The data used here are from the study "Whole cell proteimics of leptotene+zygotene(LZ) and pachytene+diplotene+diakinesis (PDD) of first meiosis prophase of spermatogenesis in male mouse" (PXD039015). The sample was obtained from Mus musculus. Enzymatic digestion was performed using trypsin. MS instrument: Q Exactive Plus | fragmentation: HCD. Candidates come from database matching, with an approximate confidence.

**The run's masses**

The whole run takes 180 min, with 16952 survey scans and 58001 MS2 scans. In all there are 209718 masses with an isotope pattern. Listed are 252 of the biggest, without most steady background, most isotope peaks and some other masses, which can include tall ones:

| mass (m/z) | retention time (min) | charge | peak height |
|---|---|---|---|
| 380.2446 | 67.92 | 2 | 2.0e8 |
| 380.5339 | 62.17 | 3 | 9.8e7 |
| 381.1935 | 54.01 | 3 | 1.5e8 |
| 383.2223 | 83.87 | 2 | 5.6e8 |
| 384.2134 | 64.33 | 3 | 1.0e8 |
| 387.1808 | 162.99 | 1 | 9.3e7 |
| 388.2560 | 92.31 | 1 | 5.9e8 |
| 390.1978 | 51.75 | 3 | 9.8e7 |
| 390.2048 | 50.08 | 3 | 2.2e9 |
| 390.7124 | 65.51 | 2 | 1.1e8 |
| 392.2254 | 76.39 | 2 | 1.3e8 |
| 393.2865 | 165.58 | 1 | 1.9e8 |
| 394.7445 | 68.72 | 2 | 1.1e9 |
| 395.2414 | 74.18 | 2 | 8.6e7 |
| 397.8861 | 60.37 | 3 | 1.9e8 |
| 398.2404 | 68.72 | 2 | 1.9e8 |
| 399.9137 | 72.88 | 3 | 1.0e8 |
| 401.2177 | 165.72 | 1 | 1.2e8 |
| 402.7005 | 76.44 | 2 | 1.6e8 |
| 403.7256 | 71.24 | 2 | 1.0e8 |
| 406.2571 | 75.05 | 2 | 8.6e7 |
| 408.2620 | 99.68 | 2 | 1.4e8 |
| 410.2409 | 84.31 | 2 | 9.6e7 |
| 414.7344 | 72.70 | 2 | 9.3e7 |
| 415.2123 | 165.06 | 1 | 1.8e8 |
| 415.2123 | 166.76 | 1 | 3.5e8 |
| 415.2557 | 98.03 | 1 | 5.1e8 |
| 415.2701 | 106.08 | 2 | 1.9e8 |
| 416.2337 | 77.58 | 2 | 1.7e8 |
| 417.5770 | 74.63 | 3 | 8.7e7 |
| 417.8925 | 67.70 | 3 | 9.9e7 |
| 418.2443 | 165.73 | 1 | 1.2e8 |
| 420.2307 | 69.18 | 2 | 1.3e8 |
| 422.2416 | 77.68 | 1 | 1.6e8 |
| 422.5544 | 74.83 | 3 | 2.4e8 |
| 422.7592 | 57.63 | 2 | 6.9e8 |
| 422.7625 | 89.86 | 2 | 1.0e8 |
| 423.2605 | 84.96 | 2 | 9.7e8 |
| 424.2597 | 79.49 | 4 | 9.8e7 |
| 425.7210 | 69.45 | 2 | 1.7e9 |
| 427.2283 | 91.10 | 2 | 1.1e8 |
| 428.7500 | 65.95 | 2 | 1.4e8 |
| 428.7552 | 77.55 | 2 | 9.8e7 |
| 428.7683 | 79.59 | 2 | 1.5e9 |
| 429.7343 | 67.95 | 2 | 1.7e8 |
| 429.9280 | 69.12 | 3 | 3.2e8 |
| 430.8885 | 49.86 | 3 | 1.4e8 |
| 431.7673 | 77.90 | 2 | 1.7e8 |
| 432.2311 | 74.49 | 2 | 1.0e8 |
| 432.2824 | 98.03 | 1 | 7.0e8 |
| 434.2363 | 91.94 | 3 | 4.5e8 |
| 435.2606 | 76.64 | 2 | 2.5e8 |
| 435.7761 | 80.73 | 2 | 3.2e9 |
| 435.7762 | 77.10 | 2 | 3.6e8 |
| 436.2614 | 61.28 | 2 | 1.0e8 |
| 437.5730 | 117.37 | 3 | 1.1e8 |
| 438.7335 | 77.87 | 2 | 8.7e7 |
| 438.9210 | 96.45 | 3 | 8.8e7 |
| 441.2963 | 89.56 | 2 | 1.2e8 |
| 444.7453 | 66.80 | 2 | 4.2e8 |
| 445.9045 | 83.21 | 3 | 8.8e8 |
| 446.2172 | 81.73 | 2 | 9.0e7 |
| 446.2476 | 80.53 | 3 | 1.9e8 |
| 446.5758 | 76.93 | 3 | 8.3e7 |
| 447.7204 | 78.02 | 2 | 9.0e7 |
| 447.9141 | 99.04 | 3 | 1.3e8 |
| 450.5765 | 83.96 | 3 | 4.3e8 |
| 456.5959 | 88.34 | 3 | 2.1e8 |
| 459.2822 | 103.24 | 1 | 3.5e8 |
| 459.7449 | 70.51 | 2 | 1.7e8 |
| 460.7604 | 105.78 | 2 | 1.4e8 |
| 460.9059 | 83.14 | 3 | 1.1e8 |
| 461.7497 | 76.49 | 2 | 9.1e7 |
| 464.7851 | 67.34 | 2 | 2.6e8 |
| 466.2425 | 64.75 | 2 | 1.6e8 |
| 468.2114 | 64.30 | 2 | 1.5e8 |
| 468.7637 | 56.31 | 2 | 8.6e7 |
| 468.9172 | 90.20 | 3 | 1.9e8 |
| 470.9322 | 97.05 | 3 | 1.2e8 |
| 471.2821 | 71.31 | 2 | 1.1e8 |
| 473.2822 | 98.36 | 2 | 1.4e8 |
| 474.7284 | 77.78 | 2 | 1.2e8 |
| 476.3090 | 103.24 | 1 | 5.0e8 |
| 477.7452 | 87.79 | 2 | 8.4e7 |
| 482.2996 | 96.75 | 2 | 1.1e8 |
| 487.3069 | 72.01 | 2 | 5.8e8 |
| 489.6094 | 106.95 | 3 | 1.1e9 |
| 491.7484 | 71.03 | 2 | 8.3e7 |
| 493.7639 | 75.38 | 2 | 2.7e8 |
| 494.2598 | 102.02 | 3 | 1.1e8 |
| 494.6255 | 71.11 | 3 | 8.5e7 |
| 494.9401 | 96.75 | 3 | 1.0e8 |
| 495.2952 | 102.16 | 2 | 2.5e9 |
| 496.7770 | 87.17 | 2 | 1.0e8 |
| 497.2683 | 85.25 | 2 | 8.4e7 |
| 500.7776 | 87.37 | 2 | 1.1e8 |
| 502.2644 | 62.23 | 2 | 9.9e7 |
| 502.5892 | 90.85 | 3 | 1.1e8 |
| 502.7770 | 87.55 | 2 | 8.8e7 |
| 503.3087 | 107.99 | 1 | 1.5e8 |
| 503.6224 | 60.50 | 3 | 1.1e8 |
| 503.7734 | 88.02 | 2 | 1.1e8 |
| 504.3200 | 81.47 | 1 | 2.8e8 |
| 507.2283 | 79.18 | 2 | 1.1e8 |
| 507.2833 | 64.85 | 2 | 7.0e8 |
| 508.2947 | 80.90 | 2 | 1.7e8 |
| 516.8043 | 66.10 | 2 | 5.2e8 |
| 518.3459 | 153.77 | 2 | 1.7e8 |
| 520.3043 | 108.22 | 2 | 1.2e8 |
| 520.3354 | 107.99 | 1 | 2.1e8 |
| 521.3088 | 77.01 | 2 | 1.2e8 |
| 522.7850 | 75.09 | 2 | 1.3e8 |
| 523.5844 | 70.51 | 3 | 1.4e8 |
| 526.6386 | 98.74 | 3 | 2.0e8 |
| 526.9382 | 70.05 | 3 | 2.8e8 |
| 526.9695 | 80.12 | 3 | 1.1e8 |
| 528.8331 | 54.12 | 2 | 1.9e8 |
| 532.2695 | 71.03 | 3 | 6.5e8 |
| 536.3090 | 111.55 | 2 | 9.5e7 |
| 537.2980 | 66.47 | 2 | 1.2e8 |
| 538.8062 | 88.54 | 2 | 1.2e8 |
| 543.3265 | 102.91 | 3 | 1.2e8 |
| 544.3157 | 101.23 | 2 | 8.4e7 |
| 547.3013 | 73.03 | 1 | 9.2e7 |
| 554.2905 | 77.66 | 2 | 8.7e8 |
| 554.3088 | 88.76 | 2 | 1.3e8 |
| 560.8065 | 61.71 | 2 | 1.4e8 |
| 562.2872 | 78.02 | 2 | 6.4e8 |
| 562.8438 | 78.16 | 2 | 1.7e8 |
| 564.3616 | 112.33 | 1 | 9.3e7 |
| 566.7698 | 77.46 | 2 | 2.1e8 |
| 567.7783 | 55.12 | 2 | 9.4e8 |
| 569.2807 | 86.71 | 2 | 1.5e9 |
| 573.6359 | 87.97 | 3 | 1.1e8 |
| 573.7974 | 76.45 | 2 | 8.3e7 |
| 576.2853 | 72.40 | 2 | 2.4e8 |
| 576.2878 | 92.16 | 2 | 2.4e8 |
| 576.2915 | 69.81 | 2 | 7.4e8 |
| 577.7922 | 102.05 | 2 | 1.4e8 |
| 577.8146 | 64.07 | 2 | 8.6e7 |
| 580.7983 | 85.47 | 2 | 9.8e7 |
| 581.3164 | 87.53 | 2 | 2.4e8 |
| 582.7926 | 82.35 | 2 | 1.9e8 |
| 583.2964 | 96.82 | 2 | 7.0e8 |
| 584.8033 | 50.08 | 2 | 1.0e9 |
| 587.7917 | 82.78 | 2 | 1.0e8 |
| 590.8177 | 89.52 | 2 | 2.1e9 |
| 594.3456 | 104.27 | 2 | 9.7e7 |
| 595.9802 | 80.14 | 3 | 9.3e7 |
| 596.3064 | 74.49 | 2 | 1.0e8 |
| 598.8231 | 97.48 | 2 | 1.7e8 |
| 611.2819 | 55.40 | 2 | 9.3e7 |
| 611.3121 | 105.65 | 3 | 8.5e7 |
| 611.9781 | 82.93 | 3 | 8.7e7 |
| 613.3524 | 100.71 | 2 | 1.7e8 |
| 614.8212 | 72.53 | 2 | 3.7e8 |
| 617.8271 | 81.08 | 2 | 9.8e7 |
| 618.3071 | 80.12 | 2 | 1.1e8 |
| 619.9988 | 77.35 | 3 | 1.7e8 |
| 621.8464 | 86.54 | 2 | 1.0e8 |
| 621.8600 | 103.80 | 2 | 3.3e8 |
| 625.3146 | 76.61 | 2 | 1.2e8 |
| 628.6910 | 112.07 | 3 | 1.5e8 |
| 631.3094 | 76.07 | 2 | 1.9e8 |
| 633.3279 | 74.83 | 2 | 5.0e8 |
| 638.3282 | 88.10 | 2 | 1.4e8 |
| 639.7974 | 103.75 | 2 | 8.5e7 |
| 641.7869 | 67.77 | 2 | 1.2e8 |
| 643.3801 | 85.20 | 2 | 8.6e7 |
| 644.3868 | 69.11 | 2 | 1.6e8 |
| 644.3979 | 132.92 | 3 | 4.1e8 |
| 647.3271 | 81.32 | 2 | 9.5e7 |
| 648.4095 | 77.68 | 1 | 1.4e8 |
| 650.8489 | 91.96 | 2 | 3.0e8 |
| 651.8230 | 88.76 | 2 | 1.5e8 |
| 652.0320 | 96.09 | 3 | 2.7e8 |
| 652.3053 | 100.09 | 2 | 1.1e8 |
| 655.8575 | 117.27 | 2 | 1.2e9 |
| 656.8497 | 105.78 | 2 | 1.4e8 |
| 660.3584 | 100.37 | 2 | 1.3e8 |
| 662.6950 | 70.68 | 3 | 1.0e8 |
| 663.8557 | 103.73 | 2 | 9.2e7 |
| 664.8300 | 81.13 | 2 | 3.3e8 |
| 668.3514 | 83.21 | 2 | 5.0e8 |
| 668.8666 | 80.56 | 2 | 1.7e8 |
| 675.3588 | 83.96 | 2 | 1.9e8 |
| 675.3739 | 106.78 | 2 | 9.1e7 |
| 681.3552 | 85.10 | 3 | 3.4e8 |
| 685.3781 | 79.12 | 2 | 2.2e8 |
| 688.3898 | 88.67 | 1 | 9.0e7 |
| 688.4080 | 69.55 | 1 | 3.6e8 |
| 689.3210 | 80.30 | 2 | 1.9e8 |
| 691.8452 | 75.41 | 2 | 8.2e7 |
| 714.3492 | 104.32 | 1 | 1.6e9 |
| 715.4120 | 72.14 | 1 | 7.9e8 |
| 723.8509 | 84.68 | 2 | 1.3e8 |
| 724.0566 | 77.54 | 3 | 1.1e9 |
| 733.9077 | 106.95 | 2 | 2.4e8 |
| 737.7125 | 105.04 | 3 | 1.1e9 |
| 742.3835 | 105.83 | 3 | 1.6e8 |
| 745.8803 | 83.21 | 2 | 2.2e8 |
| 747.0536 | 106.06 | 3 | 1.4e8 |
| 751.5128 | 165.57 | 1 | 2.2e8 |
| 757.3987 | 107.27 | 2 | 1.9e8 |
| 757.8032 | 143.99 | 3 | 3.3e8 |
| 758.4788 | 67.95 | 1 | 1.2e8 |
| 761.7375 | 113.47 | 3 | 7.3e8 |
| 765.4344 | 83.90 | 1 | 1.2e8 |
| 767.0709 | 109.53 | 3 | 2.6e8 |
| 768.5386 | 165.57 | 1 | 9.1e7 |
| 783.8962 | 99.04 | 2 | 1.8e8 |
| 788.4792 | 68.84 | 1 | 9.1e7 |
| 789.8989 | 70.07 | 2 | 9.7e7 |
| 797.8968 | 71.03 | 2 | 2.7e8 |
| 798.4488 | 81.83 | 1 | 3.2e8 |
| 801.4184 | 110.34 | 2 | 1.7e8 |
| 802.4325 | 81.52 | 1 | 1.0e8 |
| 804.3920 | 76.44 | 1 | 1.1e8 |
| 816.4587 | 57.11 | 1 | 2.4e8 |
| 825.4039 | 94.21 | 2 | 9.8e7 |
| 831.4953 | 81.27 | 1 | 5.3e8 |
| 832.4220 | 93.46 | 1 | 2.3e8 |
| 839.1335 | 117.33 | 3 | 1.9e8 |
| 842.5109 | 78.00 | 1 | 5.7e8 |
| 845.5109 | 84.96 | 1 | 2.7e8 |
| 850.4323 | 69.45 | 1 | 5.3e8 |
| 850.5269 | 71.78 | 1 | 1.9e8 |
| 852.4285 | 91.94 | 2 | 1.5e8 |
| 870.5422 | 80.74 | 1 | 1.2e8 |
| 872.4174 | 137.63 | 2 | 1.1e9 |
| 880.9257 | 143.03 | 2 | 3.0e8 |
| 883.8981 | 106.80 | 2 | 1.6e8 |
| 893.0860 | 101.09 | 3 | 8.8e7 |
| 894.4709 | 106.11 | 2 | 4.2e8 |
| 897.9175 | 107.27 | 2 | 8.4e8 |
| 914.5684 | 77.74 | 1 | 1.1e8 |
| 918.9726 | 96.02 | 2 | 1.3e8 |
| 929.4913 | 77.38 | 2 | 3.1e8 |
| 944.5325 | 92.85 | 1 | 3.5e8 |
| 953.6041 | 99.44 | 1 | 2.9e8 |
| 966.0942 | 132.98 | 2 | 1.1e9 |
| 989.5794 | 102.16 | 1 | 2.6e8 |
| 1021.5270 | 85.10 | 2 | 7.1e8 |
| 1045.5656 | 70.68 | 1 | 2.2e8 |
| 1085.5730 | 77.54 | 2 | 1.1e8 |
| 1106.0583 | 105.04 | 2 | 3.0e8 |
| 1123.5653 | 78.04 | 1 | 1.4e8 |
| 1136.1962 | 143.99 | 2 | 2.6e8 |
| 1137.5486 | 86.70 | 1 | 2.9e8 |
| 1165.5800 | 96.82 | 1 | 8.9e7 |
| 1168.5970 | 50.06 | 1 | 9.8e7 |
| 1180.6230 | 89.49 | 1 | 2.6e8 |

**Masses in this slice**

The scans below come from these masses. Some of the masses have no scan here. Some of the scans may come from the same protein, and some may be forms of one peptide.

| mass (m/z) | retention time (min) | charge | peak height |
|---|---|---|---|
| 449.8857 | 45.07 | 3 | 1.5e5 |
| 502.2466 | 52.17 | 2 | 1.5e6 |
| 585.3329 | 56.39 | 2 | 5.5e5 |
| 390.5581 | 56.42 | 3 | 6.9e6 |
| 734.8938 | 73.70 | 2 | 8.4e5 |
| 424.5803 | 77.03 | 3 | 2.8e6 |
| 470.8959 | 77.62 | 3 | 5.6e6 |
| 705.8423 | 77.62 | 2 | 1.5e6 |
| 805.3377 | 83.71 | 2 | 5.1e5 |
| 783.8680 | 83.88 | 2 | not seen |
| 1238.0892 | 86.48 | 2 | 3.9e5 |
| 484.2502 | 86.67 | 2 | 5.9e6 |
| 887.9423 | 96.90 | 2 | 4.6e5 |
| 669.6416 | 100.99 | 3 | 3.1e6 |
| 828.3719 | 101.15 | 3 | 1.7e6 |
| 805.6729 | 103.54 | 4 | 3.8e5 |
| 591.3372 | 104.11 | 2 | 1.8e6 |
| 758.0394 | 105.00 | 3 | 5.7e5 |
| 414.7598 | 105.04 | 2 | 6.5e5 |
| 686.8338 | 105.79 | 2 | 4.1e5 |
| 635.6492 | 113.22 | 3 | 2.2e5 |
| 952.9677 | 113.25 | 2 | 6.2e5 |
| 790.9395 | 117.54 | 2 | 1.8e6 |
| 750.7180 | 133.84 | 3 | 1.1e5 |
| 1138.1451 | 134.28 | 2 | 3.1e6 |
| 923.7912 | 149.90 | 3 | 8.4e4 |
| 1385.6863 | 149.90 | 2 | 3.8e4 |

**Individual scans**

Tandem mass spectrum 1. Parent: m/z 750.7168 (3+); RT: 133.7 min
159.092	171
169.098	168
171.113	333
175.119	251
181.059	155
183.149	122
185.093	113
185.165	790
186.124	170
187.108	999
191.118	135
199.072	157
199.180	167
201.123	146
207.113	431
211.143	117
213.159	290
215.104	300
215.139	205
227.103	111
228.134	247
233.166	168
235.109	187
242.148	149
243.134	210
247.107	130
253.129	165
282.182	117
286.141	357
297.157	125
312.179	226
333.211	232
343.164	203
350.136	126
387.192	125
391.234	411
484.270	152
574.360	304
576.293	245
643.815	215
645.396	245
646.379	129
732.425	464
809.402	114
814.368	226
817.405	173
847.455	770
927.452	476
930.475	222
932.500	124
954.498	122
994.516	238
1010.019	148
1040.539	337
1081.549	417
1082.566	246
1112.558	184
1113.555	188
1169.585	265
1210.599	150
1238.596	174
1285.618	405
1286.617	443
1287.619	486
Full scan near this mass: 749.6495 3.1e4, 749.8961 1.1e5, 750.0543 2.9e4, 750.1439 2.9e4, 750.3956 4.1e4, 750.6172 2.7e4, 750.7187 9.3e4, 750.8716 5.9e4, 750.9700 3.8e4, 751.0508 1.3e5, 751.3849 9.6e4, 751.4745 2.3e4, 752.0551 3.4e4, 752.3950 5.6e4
Fragment matches: 187.108 is a2, 847.455 is y8, 927.452 is b8, 732.425 is y7, 1081.549 is y10, 1040.539 is b9, 574.360 is y5, 215.104 is b2, 1169.585 is b10, 576.293 is b10-H2O++, 645.396 is y6, 994.516 is y9, 333.211 is y3, 814.368 is b7, 343.164 is b3, 1238.596 is b11-H2O, 1210.599 is y11, 1010.019 is y18-NH3++, 350.136 is int(SFD), 954.498 is y17++
ID: DVQEGRELLESFDSALQSVK
Estimated confidence: near certain, 99%
From: E3 SUMO-protein ligase RanBP2 (Ranbp2, Q9ERU9)

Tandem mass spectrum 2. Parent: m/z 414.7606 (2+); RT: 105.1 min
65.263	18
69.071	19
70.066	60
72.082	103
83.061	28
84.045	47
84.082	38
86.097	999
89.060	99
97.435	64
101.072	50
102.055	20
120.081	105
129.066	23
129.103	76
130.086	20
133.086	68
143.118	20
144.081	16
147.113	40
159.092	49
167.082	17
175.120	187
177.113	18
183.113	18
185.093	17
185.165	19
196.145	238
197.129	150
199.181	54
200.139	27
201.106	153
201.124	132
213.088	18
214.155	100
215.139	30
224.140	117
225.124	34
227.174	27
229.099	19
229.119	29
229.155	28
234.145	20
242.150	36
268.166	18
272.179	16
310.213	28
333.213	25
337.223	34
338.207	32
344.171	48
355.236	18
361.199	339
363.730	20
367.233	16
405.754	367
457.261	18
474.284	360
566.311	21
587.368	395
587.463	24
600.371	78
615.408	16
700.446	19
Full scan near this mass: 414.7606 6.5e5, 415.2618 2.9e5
Fragment matches: 86.097 is imm L/I, 587.368 is y4, 405.754 is parent-H2O++, 474.284 is y3, 361.199 is y2, 175.120 is y1, 224.140 is b3-H2O, 214.155 is a3, 199.181 is int(LI-CO), 159.092 is imm W, 344.171 is y2-NH3, 242.150 is b3, 337.223 is b4-H2O, 227.174 is int(LI), 143.118 is a2, 457.261 is y3-NH3, 355.236 is b4
ID: GLALIWR
Estimated confidence: very likely, 85%
Next best: other (long shot, 15%)
From: Structure-specific endonuclease subunit EME1 (Eme1, Q8BJW7)

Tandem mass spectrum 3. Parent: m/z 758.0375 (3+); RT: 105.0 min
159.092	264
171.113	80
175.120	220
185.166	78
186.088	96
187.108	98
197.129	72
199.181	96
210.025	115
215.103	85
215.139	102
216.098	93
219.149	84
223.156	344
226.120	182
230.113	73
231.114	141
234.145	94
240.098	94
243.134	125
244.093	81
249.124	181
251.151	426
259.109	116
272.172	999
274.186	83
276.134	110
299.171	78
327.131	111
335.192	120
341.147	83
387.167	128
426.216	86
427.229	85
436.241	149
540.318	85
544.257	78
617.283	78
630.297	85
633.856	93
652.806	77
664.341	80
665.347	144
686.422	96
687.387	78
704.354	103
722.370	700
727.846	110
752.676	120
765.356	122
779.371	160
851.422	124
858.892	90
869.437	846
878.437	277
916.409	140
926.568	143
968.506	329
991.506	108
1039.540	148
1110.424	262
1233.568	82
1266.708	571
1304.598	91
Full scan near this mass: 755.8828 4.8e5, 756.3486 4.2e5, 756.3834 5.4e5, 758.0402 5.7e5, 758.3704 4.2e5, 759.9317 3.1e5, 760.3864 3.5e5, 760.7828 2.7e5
Fragment matches: 869.437 is y8, 722.370 is y7, 968.506 is y9, 226.120 is b2-H2O, 436.241 is y4, 1039.540 is y10, 665.347 is y6, 851.422 is y8-H2O, 335.192 is y3, 704.354 is y7-H2O, 234.145 is y2, 1304.598 is b12, 426.216 is y8-H2O++, 341.147 is b3-NH3, 1233.568 is b11, 299.171 is int(GAAV), 617.283 is b11++, 544.257 is b9-H2O++, 652.806 is b12++, 230.113 is int(TGA)
ID: DKNFQWANTGAAVFGTQTTSK
Estimated confidence: very likely, 90%
From: E3 SUMO-protein ligase RanBP2 (Ranbp2, Q9ERU9)

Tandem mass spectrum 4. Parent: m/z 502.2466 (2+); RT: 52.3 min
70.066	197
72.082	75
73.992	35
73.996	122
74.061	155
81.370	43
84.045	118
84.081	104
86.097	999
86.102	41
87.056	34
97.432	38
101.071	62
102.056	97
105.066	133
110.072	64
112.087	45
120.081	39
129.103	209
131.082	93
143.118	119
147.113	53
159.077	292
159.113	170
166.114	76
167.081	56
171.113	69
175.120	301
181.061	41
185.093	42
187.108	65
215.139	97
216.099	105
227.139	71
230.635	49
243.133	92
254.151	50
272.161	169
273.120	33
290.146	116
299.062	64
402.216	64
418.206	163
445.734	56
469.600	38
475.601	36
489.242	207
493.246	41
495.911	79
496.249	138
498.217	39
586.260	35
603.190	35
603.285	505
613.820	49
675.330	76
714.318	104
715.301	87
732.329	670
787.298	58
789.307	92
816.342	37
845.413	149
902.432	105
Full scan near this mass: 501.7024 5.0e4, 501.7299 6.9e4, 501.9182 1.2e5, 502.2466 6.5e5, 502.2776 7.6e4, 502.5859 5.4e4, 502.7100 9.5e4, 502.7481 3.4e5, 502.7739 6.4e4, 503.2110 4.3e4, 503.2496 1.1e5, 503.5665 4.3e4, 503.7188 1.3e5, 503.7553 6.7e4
Fragment matches: 86.097 is imm L/I, 732.329 is y6, 603.285 is y5, 175.120 is y1, 159.077 is b2, 489.242 is y4, 272.161 is b3, 418.206 is y3, 74.061 is a1, 845.413 is y7, 143.118 is int(GL-CO), 84.045 is imm E-H2O, 290.146 is y2, 902.432 is y8, 714.318 is y6-H2O, 102.056 is imm E, 215.139 is int(LE-CO), 131.082 is a2, 243.133 is int(LE), 715.301 is y6-NH3, 171.113 is int(GL), 101.071 is imm Q, 254.151 is b3-H2O, 112.087 is imm R-NH3, 498.217 is b5-NH3, 586.260 is y5-NH3, 87.056 is imm N, 273.120 is y2-NH3
ID: TGLENAQDR
Estimated confidence: near certain, 99%
From: E3 SUMO-protein ligase RanBP2 (Ranbp2, Q9ERU9)

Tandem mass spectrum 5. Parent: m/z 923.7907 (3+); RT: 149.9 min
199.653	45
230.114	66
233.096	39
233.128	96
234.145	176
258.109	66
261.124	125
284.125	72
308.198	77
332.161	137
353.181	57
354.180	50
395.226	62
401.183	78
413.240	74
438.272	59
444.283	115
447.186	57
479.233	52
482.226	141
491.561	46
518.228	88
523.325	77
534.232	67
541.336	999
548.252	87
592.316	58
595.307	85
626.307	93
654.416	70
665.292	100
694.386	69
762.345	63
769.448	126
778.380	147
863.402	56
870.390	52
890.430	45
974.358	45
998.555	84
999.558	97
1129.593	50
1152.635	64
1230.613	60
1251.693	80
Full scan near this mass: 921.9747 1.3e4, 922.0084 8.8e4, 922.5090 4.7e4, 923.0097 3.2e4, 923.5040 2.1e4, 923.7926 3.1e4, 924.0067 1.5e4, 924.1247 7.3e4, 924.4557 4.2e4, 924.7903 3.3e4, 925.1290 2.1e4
Fragment matches: 541.336 is y5, 234.145 is y2, 778.380 is b7, 332.161 is int(APY), 769.448 is y7, 261.124 is int(PY), 444.283 is y4, 665.292 is b6, 999.558 is y9 isotope, 233.128 is int(PY-CO), 518.228 is b5, 998.555 is y9, 308.198 is int(LPP), 523.325 is y5-H2O, 284.125 is b3, 654.416 is y6, 534.232 is int(PSWY), 230.114 is int(TQ), 762.345 is int(PSWYVE), 592.316 is int(PYAFL), 447.186 is b4, 479.233 is int(PYAF), 1129.593 is y10, 233.096 is int(TM)
ID: DAPYAFLPSWYVETMTQDLPPLSK
Estimated confidence: near certain, 99%
From: Decapping and exoribonuclease protein (Dxo, O70348)

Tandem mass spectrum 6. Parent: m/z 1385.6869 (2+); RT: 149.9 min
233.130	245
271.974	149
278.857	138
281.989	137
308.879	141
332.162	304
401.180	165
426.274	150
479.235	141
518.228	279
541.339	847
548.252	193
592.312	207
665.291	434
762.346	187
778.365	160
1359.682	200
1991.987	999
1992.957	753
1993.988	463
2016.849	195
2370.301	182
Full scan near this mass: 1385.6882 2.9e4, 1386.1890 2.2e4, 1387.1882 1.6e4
Fragment matches: 1991.987 is y17, 541.339 is y5, 665.291 is b6, 332.162 is int(APY), 518.228 is b5, 592.312 is int(PYAFL), 1359.682 is y12, 762.346 is int(PSWYVE), 778.365 is b7, 426.274 is y4-H2O
ID: DAPYAFLPSWYVETMTQDLPPLSK isolated at M+1
Estimated confidence: toss-up, 60%
Next best: other (toss-up, 40%)
From: Decapping and exoribonuclease protein (Dxo, O70348), if the peptide is right

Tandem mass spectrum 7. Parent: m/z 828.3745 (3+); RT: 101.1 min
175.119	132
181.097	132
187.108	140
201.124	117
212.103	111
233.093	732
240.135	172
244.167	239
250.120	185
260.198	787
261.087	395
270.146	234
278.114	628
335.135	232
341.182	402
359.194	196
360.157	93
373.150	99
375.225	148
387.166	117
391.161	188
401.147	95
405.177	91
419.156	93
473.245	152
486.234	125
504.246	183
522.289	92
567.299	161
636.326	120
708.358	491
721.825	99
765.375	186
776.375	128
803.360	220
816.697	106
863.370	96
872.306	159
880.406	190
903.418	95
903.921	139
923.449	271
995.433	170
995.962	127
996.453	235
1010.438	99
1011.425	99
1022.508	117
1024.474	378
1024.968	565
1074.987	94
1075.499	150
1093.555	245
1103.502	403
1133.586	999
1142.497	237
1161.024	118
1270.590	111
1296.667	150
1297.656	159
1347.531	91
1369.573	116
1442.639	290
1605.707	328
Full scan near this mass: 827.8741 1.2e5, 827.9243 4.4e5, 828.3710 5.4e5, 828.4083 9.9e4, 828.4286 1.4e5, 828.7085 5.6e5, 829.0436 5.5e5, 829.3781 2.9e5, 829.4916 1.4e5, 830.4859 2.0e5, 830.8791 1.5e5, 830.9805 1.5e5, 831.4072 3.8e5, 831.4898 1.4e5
Fragment matches: 260.198 is y2, 278.114 is b2, 1024.968 is y18++ isotope, 1103.502 is y20++, 261.087 is b2-NH3, 1024.474 is y18++, 1605.707 is y13, 1442.639 is y12, 1142.497 is y9, 335.135 is b3, 803.360 is y13++, 880.406 is y7, 391.161 is int(ENF), 765.375 is y6, 250.120 is a2, 995.433 is y8, 375.225 is y3, 903.921 is y15++ isotope, 995.962 is y17++, 636.326 is y5, 201.124 is int(SI), 1270.590 is y10, 373.150 is int(ENF-H2O), 721.825 is y12++, 863.370 is y7-NH3, 903.418 is y15++, 1074.987 is y19++, 419.156 is b4-NH3, 522.289 is y4
ID: YNGTGGQSIYGDKFDDENFDLK
Estimated confidence: near certain, 99%
From: E3 SUMO-protein ligase RanBP2 (Ranbp2, Q9ERU9)

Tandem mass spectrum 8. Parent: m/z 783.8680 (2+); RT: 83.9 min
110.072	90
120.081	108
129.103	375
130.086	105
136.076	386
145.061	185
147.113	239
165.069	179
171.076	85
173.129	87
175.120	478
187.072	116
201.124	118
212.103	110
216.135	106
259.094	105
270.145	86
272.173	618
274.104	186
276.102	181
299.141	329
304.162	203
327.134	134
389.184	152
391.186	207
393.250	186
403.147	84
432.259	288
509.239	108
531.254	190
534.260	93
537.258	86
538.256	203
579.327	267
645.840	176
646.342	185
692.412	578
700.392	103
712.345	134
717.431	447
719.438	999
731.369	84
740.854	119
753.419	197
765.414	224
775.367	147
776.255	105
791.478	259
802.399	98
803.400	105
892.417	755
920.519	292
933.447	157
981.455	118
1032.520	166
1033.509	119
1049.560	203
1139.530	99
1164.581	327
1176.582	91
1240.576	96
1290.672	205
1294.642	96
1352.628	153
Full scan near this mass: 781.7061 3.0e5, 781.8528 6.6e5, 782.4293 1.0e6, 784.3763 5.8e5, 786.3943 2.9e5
Fragment matches: 692.412 is y5, 175.120 is y1, 1164.581 is y9, 920.519 is y7, 432.259 is y3, 579.327 is y4, 791.478 is y6, 1049.560 is y8, 304.162 is y2, 274.104 is b3, 145.061 is b2, 1032.520 is y8-NH3, 775.367 is parent-NH3++, 120.081 is imm F, 776.255 is b7, 403.147 is b4
ID: SGEEDEEVLFKER
Estimated confidence: near certain, 99%
From: E3 SUMO-protein ligase RanBP2 (Ranbp2, Q9ERU9)

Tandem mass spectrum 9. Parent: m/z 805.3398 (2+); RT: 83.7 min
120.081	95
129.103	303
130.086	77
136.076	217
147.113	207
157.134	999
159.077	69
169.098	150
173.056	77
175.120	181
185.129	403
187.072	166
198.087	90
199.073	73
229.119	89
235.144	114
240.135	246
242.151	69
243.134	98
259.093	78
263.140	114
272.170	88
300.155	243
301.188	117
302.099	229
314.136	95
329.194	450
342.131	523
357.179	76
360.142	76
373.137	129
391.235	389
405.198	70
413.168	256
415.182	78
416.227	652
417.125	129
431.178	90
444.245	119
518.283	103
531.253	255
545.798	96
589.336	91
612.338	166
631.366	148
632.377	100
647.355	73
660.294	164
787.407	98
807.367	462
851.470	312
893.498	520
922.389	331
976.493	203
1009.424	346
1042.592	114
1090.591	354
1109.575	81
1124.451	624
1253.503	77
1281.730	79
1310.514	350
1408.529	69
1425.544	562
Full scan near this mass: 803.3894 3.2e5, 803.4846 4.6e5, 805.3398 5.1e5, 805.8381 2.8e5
Fragment matches: 157.134 is a2, 416.227 is y4, 1124.451 is y10, 1425.544 is y13, 807.367 is y7, 329.194 is y3, 185.129 is b2, 1310.514 is y12, 1009.424 is y9, 922.389 is y8, 531.253 is y5, 300.155 is b3, 302.099 is int(DGE), 175.120 is y1, 187.072 is int(GE), 660.294 is y6, 417.125 is int(DGED), 120.081 is imm F, 229.119 is int(LD), 415.182 is int(LDGE), 1253.503 is y11, 173.056 is int(DG), 357.179 is b4, 1408.529 is y13-NH3, 159.077 is int(GE-CO)
ID: ALDGEDSDFEDSPGR
Estimated confidence: near certain, 99%
From: SKA complex subunit 3 (Ska3, Q8C263)

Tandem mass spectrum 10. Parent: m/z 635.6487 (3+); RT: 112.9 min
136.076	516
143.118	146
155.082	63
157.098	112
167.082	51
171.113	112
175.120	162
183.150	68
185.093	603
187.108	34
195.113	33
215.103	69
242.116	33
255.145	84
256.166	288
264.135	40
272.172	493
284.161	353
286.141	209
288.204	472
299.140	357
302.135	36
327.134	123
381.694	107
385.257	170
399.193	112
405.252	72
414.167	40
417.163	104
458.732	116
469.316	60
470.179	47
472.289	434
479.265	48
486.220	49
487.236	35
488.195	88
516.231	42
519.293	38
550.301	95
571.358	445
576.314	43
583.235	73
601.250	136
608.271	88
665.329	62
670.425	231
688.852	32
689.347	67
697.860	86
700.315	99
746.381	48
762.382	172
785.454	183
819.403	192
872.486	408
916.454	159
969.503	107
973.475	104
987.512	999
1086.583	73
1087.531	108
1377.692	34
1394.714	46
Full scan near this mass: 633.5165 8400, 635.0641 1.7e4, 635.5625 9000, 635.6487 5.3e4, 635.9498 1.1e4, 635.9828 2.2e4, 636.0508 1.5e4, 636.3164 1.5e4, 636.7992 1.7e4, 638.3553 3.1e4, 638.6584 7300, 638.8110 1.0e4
Fragment matches: 136.076 is imm Y, 288.204 is y2, 299.140 is a2, 819.403 is y7, 762.382 is y6, 175.120 is y1, 916.454 is y8, 327.134 is b2, 458.732 is y8++, 1087.531 is y10, 381.694 is y6++, 973.475 is y9, 550.301 is y4, 608.271 is b5, 697.860 is y13++, 405.252 is int(PPPI), 689.347 is y13-NH3++, 665.329 is y5, 746.381 is y14++, 479.265 is int(PPING), 1394.714 is y13, 576.314 is int(PPPING), 414.167 is b3, 519.293 is int(PPPIN), 1377.692 is y13-NH3, 688.852 is y13-H2O++
ID: YYSPPPINGPGPDFDLR
Estimated confidence: near certain, 99%
From: Decapping and exoribonuclease protein (Dxo, O70348)

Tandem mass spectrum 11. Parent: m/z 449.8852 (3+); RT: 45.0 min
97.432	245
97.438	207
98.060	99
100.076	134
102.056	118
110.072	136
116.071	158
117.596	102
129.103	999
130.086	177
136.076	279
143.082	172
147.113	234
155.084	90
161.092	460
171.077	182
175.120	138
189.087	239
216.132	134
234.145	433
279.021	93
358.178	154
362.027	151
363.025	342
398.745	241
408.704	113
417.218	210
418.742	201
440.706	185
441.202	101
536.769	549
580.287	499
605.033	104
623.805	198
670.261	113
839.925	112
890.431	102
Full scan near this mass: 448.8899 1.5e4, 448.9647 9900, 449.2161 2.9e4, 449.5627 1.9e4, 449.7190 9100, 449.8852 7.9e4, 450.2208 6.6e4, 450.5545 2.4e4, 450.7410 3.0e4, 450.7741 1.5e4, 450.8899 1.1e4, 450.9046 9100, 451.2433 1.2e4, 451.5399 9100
Fragment matches: 129.103 is y1-H2O, 536.769 is y9++, 580.287 is y10++, 161.092 is a2, 234.145 is y2, 189.087 is b2, 147.113 is y1, 623.805 is y11++, 171.077 is b2-H2O, 130.086 is y1-NH3, 216.132 is y2-H2O, 102.056 is imm E
ID: TSSPETREPESK
Estimated confidence: very likely, 90%
From: Symplekin (Sympk, Q80X82)

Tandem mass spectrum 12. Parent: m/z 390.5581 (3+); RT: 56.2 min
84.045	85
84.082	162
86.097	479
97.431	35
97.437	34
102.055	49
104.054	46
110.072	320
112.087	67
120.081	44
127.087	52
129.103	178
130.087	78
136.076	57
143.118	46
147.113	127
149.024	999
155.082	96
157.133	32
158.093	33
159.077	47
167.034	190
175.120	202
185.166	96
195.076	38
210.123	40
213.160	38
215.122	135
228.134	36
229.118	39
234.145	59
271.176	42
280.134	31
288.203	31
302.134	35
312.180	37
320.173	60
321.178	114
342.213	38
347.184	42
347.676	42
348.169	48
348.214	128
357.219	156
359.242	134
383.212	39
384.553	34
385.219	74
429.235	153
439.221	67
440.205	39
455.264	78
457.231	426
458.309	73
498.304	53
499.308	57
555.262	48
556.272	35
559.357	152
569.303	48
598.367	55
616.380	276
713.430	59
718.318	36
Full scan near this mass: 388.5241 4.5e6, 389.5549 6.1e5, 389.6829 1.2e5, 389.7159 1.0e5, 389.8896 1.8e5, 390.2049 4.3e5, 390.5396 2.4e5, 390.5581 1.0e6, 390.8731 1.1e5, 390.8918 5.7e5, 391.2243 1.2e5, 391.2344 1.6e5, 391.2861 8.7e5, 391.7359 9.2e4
Fragment matches: 86.097 is imm L/I, 457.231 is b3, 110.072 is imm H, 616.380 is y6, 175.120 is y1, 357.219 is y7++, 429.235 is a3, 559.357 is y5, 359.242 is y3, 348.214 is y7-H2O++, 155.082 is int(PG), 458.309 is y4, 112.087 is imm R-NH3, 439.221 is b3-H2O, 320.173 is b2, 713.430 is y7, 136.076 is imm Y, 598.367 is y6-H2O, 127.087 is int(PG-CO), 348.169 is b6-NH3++, 159.077 is int(GT), 271.176 is y2-NH3, 347.676 is b6-H2O++, 229.118 is b3++, 440.205 is b3-NH3, 342.213 is y3-NH3, 384.553 is parent-H2O+++, 158.093 is y1-NH3, 288.203 is y2
ID: RYHPGTVALR
Estimated confidence: near certain, 99%
From: a variant or close relative of Histone H3.1 (H3c1, P68433)

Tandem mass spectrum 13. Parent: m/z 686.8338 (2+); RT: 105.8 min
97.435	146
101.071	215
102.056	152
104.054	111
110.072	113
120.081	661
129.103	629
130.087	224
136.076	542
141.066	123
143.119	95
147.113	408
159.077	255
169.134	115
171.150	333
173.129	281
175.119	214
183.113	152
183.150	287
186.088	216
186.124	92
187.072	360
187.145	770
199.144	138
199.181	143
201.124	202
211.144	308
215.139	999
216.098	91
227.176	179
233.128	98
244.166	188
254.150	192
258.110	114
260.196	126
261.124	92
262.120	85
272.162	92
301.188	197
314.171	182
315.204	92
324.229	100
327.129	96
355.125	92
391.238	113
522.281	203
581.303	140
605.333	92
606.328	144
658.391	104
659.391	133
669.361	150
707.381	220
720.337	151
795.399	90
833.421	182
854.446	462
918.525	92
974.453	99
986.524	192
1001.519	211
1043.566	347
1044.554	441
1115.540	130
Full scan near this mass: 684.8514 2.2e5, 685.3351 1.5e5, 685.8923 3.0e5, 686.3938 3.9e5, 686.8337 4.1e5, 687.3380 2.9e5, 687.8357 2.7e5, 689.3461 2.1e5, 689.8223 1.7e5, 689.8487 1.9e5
Fragment matches: 120.081 is imm F, 129.103 is y1-H2O, 854.446 is y7, 147.113 is y1, 187.072 is b2, 159.077 is a2, 130.087 is y1-NH3, 707.381 is y6, 101.071 is imm Q, 1001.519 is y8, 102.056 is imm E, 606.328 is y5, 260.196 is y2, 258.110 is b3, 391.238 is y3, 104.054 is imm M, 355.125 is b4-NH3
ID: GEANFFTSQMIK
Estimated confidence: near certain, 99%
From: Integrator complex subunit 11 (Ints11, Q9CWS4)

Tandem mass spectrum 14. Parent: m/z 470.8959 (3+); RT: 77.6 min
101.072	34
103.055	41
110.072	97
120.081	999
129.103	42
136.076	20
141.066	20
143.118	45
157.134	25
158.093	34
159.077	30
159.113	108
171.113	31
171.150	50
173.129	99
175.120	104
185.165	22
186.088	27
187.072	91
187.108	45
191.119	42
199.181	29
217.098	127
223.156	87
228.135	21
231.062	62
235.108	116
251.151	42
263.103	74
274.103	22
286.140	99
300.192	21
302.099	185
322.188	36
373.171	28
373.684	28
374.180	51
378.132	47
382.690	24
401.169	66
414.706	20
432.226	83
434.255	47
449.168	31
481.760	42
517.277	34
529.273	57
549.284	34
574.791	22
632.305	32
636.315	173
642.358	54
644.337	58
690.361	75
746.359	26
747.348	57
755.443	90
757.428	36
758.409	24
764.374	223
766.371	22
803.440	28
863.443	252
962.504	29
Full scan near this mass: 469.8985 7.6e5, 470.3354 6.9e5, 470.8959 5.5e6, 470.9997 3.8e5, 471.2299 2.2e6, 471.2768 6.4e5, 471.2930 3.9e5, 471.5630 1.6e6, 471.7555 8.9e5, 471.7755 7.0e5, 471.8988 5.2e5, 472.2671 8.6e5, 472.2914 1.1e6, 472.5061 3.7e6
Fragment matches: 120.081 is imm F, 302.099 is int(DGE), 235.108 is a2, 175.120 is y1, 263.103 is b2, 481.760 is y7++, 158.093 is y1-NH3, 632.305 is y10++, 449.168 is b4, 962.504 is y7, 274.103 is int(GES), 574.791 is y9++
ID: FDGESKEWKER
Estimated confidence: very likely, 85%
Next best: other (long shot, 15%)
From: E3 SUMO-protein ligase RanBP2 (Ranbp2, Q9ERU9)

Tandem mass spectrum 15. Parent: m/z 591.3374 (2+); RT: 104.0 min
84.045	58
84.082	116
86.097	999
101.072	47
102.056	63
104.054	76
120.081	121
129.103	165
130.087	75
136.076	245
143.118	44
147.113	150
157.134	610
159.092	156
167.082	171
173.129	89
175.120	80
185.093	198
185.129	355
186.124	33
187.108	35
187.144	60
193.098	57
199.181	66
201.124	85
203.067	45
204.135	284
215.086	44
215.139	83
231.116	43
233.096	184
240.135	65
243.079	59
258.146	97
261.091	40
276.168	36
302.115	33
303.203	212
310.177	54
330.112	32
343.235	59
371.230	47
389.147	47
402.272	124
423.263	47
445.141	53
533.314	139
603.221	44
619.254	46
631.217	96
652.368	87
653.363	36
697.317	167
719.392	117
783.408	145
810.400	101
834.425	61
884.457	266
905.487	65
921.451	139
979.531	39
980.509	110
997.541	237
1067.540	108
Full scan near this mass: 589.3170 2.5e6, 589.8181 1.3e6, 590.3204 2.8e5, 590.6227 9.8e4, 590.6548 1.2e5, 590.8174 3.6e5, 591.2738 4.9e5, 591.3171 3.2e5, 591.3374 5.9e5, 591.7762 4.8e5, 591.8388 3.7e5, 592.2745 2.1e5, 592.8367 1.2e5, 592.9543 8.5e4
Fragment matches: 86.097 is imm L/I, 157.134 is a2, 185.129 is b2, 884.457 is y7, 136.076 is imm Y, 997.541 is y8, 233.096 is int(TM), 129.103 is y1-H2O, 147.113 is y1, 783.408 is y6, 84.082 is imm K-NH3, 980.509 is y8-NH3, 652.368 is y5, 215.139 is int(LT), 104.054 is imm M, 130.087 is y1-NH3, 187.144 is int(LT-CO), 84.045 is imm Q-NH3, 310.177 is y2, 101.072 is imm Q, 423.263 is y3, 215.086 is int(TM-H2O), 979.531 is y8-H2O
ID: AILTMTQLYK
Estimated confidence: near certain, 99%
From: Symplekin (Sympk, Q80X82)
Probably co-isolated: EMSDWMVVGK (2+), giving 204.135 is y2, 261.091 is b2, 303.203 is y3, 402.272 is y4, 533.314 is y5, 719.392 is y6, 834.425 is y7, 921.451 is y8

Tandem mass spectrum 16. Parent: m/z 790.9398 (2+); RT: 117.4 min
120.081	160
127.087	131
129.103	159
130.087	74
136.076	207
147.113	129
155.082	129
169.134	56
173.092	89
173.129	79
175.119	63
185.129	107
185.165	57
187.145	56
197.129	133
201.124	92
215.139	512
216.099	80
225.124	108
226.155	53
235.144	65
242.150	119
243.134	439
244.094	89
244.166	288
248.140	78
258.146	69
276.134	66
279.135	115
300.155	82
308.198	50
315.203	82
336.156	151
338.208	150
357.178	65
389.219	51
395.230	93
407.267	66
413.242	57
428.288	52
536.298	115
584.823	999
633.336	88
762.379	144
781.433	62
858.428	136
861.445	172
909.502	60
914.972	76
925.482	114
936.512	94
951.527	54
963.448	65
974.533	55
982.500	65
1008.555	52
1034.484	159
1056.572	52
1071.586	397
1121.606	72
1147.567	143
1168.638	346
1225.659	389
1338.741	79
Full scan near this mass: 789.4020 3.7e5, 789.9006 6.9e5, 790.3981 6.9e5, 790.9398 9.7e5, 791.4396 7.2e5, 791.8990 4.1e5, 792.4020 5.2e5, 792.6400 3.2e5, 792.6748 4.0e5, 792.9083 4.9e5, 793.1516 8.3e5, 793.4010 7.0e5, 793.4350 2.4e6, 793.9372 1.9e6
Fragment matches: 584.823 is y11++, 215.139 is a2, 243.134 is b2, 1071.586 is y10, 1225.659 is y12, 1168.638 is y11, 244.166 is y2, 861.445 is y8, 120.081 is imm F, 129.103 is y1-H2O, 338.208 is b3-H2O, 762.379 is y7, 127.087 is int(GP-CO), 147.113 is y1, 155.082 is int(GP), 536.298 is y10++, 225.124 is b2-H2O, 395.230 is b4-H2O, 244.094 is int(EN), 633.336 is y6, 315.203 is y3, 216.099 is int(EN-CO), 1338.741 is y13, 130.087 is y1-NH3, 276.134 is int(GFA), 407.267 is int(PPLV), 413.242 is b4, 974.533 is y9, 226.155 is y2-H2O, 308.198 is int(PPL)
ID: ELLGPPLVENGFAPK
Estimated confidence: near certain, 99%
From: E3 SUMO-protein ligase RanBP2 (Ranbp2, Q9ERU9)

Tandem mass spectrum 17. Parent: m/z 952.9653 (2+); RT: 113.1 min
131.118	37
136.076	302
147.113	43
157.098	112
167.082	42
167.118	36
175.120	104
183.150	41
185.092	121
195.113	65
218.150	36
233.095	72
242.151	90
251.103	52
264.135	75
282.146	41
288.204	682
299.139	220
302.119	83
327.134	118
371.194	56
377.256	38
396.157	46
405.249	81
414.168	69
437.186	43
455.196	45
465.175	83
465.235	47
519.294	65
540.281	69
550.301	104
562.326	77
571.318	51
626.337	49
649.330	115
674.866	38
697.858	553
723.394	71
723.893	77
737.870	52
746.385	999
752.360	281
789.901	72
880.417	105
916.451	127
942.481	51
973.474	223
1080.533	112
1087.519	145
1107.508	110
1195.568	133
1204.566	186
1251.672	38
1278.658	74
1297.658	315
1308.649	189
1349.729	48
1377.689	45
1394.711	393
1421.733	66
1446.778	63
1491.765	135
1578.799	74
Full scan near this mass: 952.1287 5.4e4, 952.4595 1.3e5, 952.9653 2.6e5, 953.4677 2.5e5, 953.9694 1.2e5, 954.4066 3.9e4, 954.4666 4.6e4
Same neutral mass as scan 10, at another charge and at about the same time. Shared peaks include scan 10's y2, y4, y8, y9, y10, y13, y13++ and y14++.
Fragment matches: 746.385 is y14++, 288.204 is y2, 697.858 is y13++, 1394.711 is y13, 1297.658 is y12, 136.076 is imm Y, 973.474 is y9, 299.139 is a2, 1087.519 is y10, 1491.765 is y14, 916.451 is y8, 185.092 is int(SP), 327.134 is b2, 649.330 is y12++, 157.098 is int(SP-CO), 550.301 is y4, 175.120 is y1, 405.249 is int(PPPI), 264.135 is int(SPP-H2O), 1578.799 is y15, 789.901 is y15++, 414.168 is b3, 195.113 is int(PP), 519.294 is int(PPPIN), 737.870 is y14-NH3++, 251.103 is int(YS), 396.157 is b3-H2O, 1377.689 is y13-NH3, 167.082 is int(SP-H2O), 282.146 is int(SPP), 167.118 is int(PP-CO)
ID: YYSPPPINGPGPDFDLR
Estimated confidence: near certain, 99%
From: Decapping and exoribonuclease protein (Dxo, O70348)

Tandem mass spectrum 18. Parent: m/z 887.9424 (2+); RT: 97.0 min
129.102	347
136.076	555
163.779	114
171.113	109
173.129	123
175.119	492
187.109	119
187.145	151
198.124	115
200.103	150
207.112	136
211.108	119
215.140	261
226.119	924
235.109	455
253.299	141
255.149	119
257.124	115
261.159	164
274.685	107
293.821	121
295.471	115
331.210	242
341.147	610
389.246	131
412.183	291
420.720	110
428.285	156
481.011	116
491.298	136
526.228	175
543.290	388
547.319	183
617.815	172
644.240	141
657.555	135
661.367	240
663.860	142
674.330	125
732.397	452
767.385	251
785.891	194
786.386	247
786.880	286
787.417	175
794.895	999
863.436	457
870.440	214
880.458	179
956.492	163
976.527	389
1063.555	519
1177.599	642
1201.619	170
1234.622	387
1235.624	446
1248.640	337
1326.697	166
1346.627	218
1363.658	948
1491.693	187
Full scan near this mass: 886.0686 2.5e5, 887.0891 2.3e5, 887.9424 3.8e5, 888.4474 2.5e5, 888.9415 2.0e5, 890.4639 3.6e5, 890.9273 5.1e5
Fragment matches: 794.895 is y15++, 1363.658 is y13, 226.119 is int(PQ), 1177.599 is y11, 341.147 is int(PQD), 1063.555 is y10, 175.119 is y1, 863.436 is y8, 732.397 is y7, 976.527 is y9, 1248.640 is y12, 412.183 is int(PQDA), 786.880 is y15-NH3++ isotope, 215.140 is int(TL), 786.386 is y15-NH3++, 661.367 is y6, 1346.627 is y13-NH3, 785.891 is y15-H2O++, 1491.693 is y14, 547.319 is y5, 526.228 is int(PQDAN), 187.145 is int(TL-CO), 389.246 is y3, 187.109 is b2, 198.124 is int(PQ-CO)
ID: VSPQDANSLMANGTLTR
Estimated confidence: near certain, 99%
From: Catenin delta-1 (Ctnnd1, P30999)

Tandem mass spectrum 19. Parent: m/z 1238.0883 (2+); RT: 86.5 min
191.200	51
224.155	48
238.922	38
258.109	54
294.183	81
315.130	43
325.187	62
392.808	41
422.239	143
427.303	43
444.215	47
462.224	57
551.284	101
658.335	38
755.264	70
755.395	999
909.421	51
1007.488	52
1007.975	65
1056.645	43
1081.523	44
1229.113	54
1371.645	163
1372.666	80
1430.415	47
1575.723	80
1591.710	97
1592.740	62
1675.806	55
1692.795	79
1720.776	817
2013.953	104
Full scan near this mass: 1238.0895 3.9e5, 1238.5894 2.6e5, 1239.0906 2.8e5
Fragment matches: 755.395 is y7, 1720.776 is b17, 1371.645 is b14, 422.239 is int(PPVQ), 2013.953 is b20, 551.284 is int(PPVQE), 1591.710 is b16, 294.183 is int(PPV), 1575.723 is y14, 1007.975 is y19-NH3++, 325.187 is int(PVQ), 462.224 is y4, 258.109 is int(QE), 1007.488 is b20++, 909.421 is b18++, 444.215 is y4-H2O, 315.130 is b4, 658.335 is y6
ID: AAGDETGAKVERADGYEPPVQESV
Estimated confidence: very likely, 90%
From: Small ribosomal subunit protein eS1 (Rps3a, P97351)

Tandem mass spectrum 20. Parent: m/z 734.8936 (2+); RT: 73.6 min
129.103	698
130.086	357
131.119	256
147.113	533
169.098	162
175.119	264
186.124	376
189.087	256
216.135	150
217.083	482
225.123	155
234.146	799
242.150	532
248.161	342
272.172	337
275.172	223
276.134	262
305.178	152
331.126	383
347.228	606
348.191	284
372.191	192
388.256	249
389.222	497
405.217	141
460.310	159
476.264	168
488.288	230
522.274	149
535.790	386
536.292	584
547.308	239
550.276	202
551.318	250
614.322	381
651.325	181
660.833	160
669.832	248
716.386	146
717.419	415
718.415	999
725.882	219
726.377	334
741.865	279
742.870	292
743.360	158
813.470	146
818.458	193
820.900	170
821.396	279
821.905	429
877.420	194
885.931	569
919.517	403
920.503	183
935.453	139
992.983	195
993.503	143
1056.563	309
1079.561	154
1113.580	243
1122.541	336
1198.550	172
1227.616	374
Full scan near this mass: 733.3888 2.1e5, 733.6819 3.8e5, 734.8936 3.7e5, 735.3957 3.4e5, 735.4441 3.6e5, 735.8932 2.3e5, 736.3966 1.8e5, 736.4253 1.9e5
Fragment matches: 234.146 is y2, 129.103 is y1-H2O, 347.228 is y3, 147.113 is y1, 242.150 is b2, 919.517 is y9, 614.322 is y12++, 1227.616 is y12, 130.086 is y1-NH3, 1122.541 is b11, 726.377 is parent-NH3++, 1056.563 is y10, 669.832 is y13-NH3++, 1113.580 is y11, 547.308 is y5, 725.882 is parent-H2O++, 550.276 is b5, 818.458 is y8, 651.325 is b6, 476.264 is y4, 225.123 is b2-NH3, 216.135 is y2-H2O, 522.274 is a5, 993.503 is b10
ID: LQNGHTSLAAELSK
Estimated confidence: near certain, 99%
From: E3 SUMO-protein ligase RanBP2 (Ranbp2, Q9ERU9)

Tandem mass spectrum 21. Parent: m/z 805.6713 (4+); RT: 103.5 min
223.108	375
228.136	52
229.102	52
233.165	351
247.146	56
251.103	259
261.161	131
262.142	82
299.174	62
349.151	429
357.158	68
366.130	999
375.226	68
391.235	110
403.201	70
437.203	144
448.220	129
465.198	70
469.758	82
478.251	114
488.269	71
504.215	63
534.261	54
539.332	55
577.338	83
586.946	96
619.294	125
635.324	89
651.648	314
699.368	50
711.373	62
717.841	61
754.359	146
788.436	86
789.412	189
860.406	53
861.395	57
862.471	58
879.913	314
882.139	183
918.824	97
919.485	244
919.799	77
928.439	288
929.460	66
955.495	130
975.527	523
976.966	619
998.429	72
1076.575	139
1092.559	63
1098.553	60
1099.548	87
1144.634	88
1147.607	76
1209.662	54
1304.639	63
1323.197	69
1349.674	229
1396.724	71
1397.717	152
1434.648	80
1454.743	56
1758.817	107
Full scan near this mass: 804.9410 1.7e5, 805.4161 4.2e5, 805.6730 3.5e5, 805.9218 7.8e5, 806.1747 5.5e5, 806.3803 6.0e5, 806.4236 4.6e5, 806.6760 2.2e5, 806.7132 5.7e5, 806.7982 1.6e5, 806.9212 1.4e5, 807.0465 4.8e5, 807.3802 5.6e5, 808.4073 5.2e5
Fragment matches: 349.151 is b3, 919.485 is y8, 882.139 is y24+++, 448.220 is b4, 391.235 is y3, 1144.634 is y21++, 1454.743 is b27-H2O++
ID: SNFVQPMQGEVIRPPLTTPAHTTQPTPFK
Estimated confidence: toss-up, 60%
Next best: other (toss-up, 40%)
From: E3 SUMO-protein ligase RanBP2 (Ranbp2, Q9ERU9), if the peptide is right

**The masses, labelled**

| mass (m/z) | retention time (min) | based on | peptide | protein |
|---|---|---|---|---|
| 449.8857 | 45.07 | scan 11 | TSSPETREPESK | Sympk |
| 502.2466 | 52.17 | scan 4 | TGLENAQDR | Ranbp2 |
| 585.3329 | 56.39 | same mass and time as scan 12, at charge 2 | RYHPGTVALR | a variant or close relative of H3c1 |
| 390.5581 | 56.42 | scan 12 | RYHPGTVALR | a variant or close relative of H3c1 |
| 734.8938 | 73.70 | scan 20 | LQNGHTSLAAELSK | Ranbp2 |
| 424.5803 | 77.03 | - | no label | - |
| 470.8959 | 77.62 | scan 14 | FDGESKEWKER | Ranbp2 |
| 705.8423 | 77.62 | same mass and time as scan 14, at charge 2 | FDGESKEWKER | Ranbp2 |
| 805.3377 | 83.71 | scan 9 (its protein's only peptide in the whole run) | ALDGEDSDFEDSPGR | Ska3 (rests on one peptide) |
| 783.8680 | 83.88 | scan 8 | SGEEDEEVLFKER | Ranbp2 |
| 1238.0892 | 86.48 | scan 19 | AAGDETGAKVERADGYEPPVQESV | Rps3a |
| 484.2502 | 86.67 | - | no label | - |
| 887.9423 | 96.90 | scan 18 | VSPQDANSLMANGTLTR | Ctnnd1 |
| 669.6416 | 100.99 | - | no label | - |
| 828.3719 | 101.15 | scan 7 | YNGTGGQSIYGDKFDDENFDLK | Ranbp2 |
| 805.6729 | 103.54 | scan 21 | SNFVQPMQGEVIRPPLTTPAHTTQPTPFK (uncertain) | Ranbp2, if the peptide is right |
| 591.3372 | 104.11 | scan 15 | AILTMTQLYK | Sympk |
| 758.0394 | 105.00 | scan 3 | DKNFQWANTGAAVFGTQTTSK | Ranbp2 |
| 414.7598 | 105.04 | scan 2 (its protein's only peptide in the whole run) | GLALIWR | Eme1 (rests on one peptide) |
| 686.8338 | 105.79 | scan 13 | GEANFFTSQMIK | Ints11 |
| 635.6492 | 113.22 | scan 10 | YYSPPPINGPGPDFDLR | Dxo |
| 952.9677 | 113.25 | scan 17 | YYSPPPINGPGPDFDLR | Dxo |
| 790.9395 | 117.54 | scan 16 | ELLGPPLVENGFAPK | Ranbp2 |
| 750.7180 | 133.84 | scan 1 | DVQEGRELLESFDSALQSVK | Ranbp2 |
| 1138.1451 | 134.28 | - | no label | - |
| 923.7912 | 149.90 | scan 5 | DAPYAFLPSWYVETMTQDLPPLSK | Dxo |
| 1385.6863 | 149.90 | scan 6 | DAPYAFLPSWYVETMTQDLPPLSK isolated at M+1 (uncertain) | Dxo, if the peptide is right |

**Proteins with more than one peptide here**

- Scans 1, 3, 4, 7, 8, 14, 16 and 20: 8 peptides of E3 SUMO-protein ligase RanBP2 (Ranbp2, Q9ERU9). These scans cover residues 251-270, 1198-1208, 1379-1402, 2701-2721, 2754-2766, 2876-2889 and 2959-2980 of its 3053 residues. Scan 21 may belong here too.
- Scans 5, 10 and 17: 2 peptides of Decapping and exoribonuclease protein (Dxo, O70348). These scans cover residues 69-85 and 368-391 of its 397 residues. Scan 6 may belong here too.
- Scans 11 and 15: 2 peptides of Symplekin (Sympk, Q80X82). These scans cover residues 129-138 and 1274-1285 of its 1288 residues.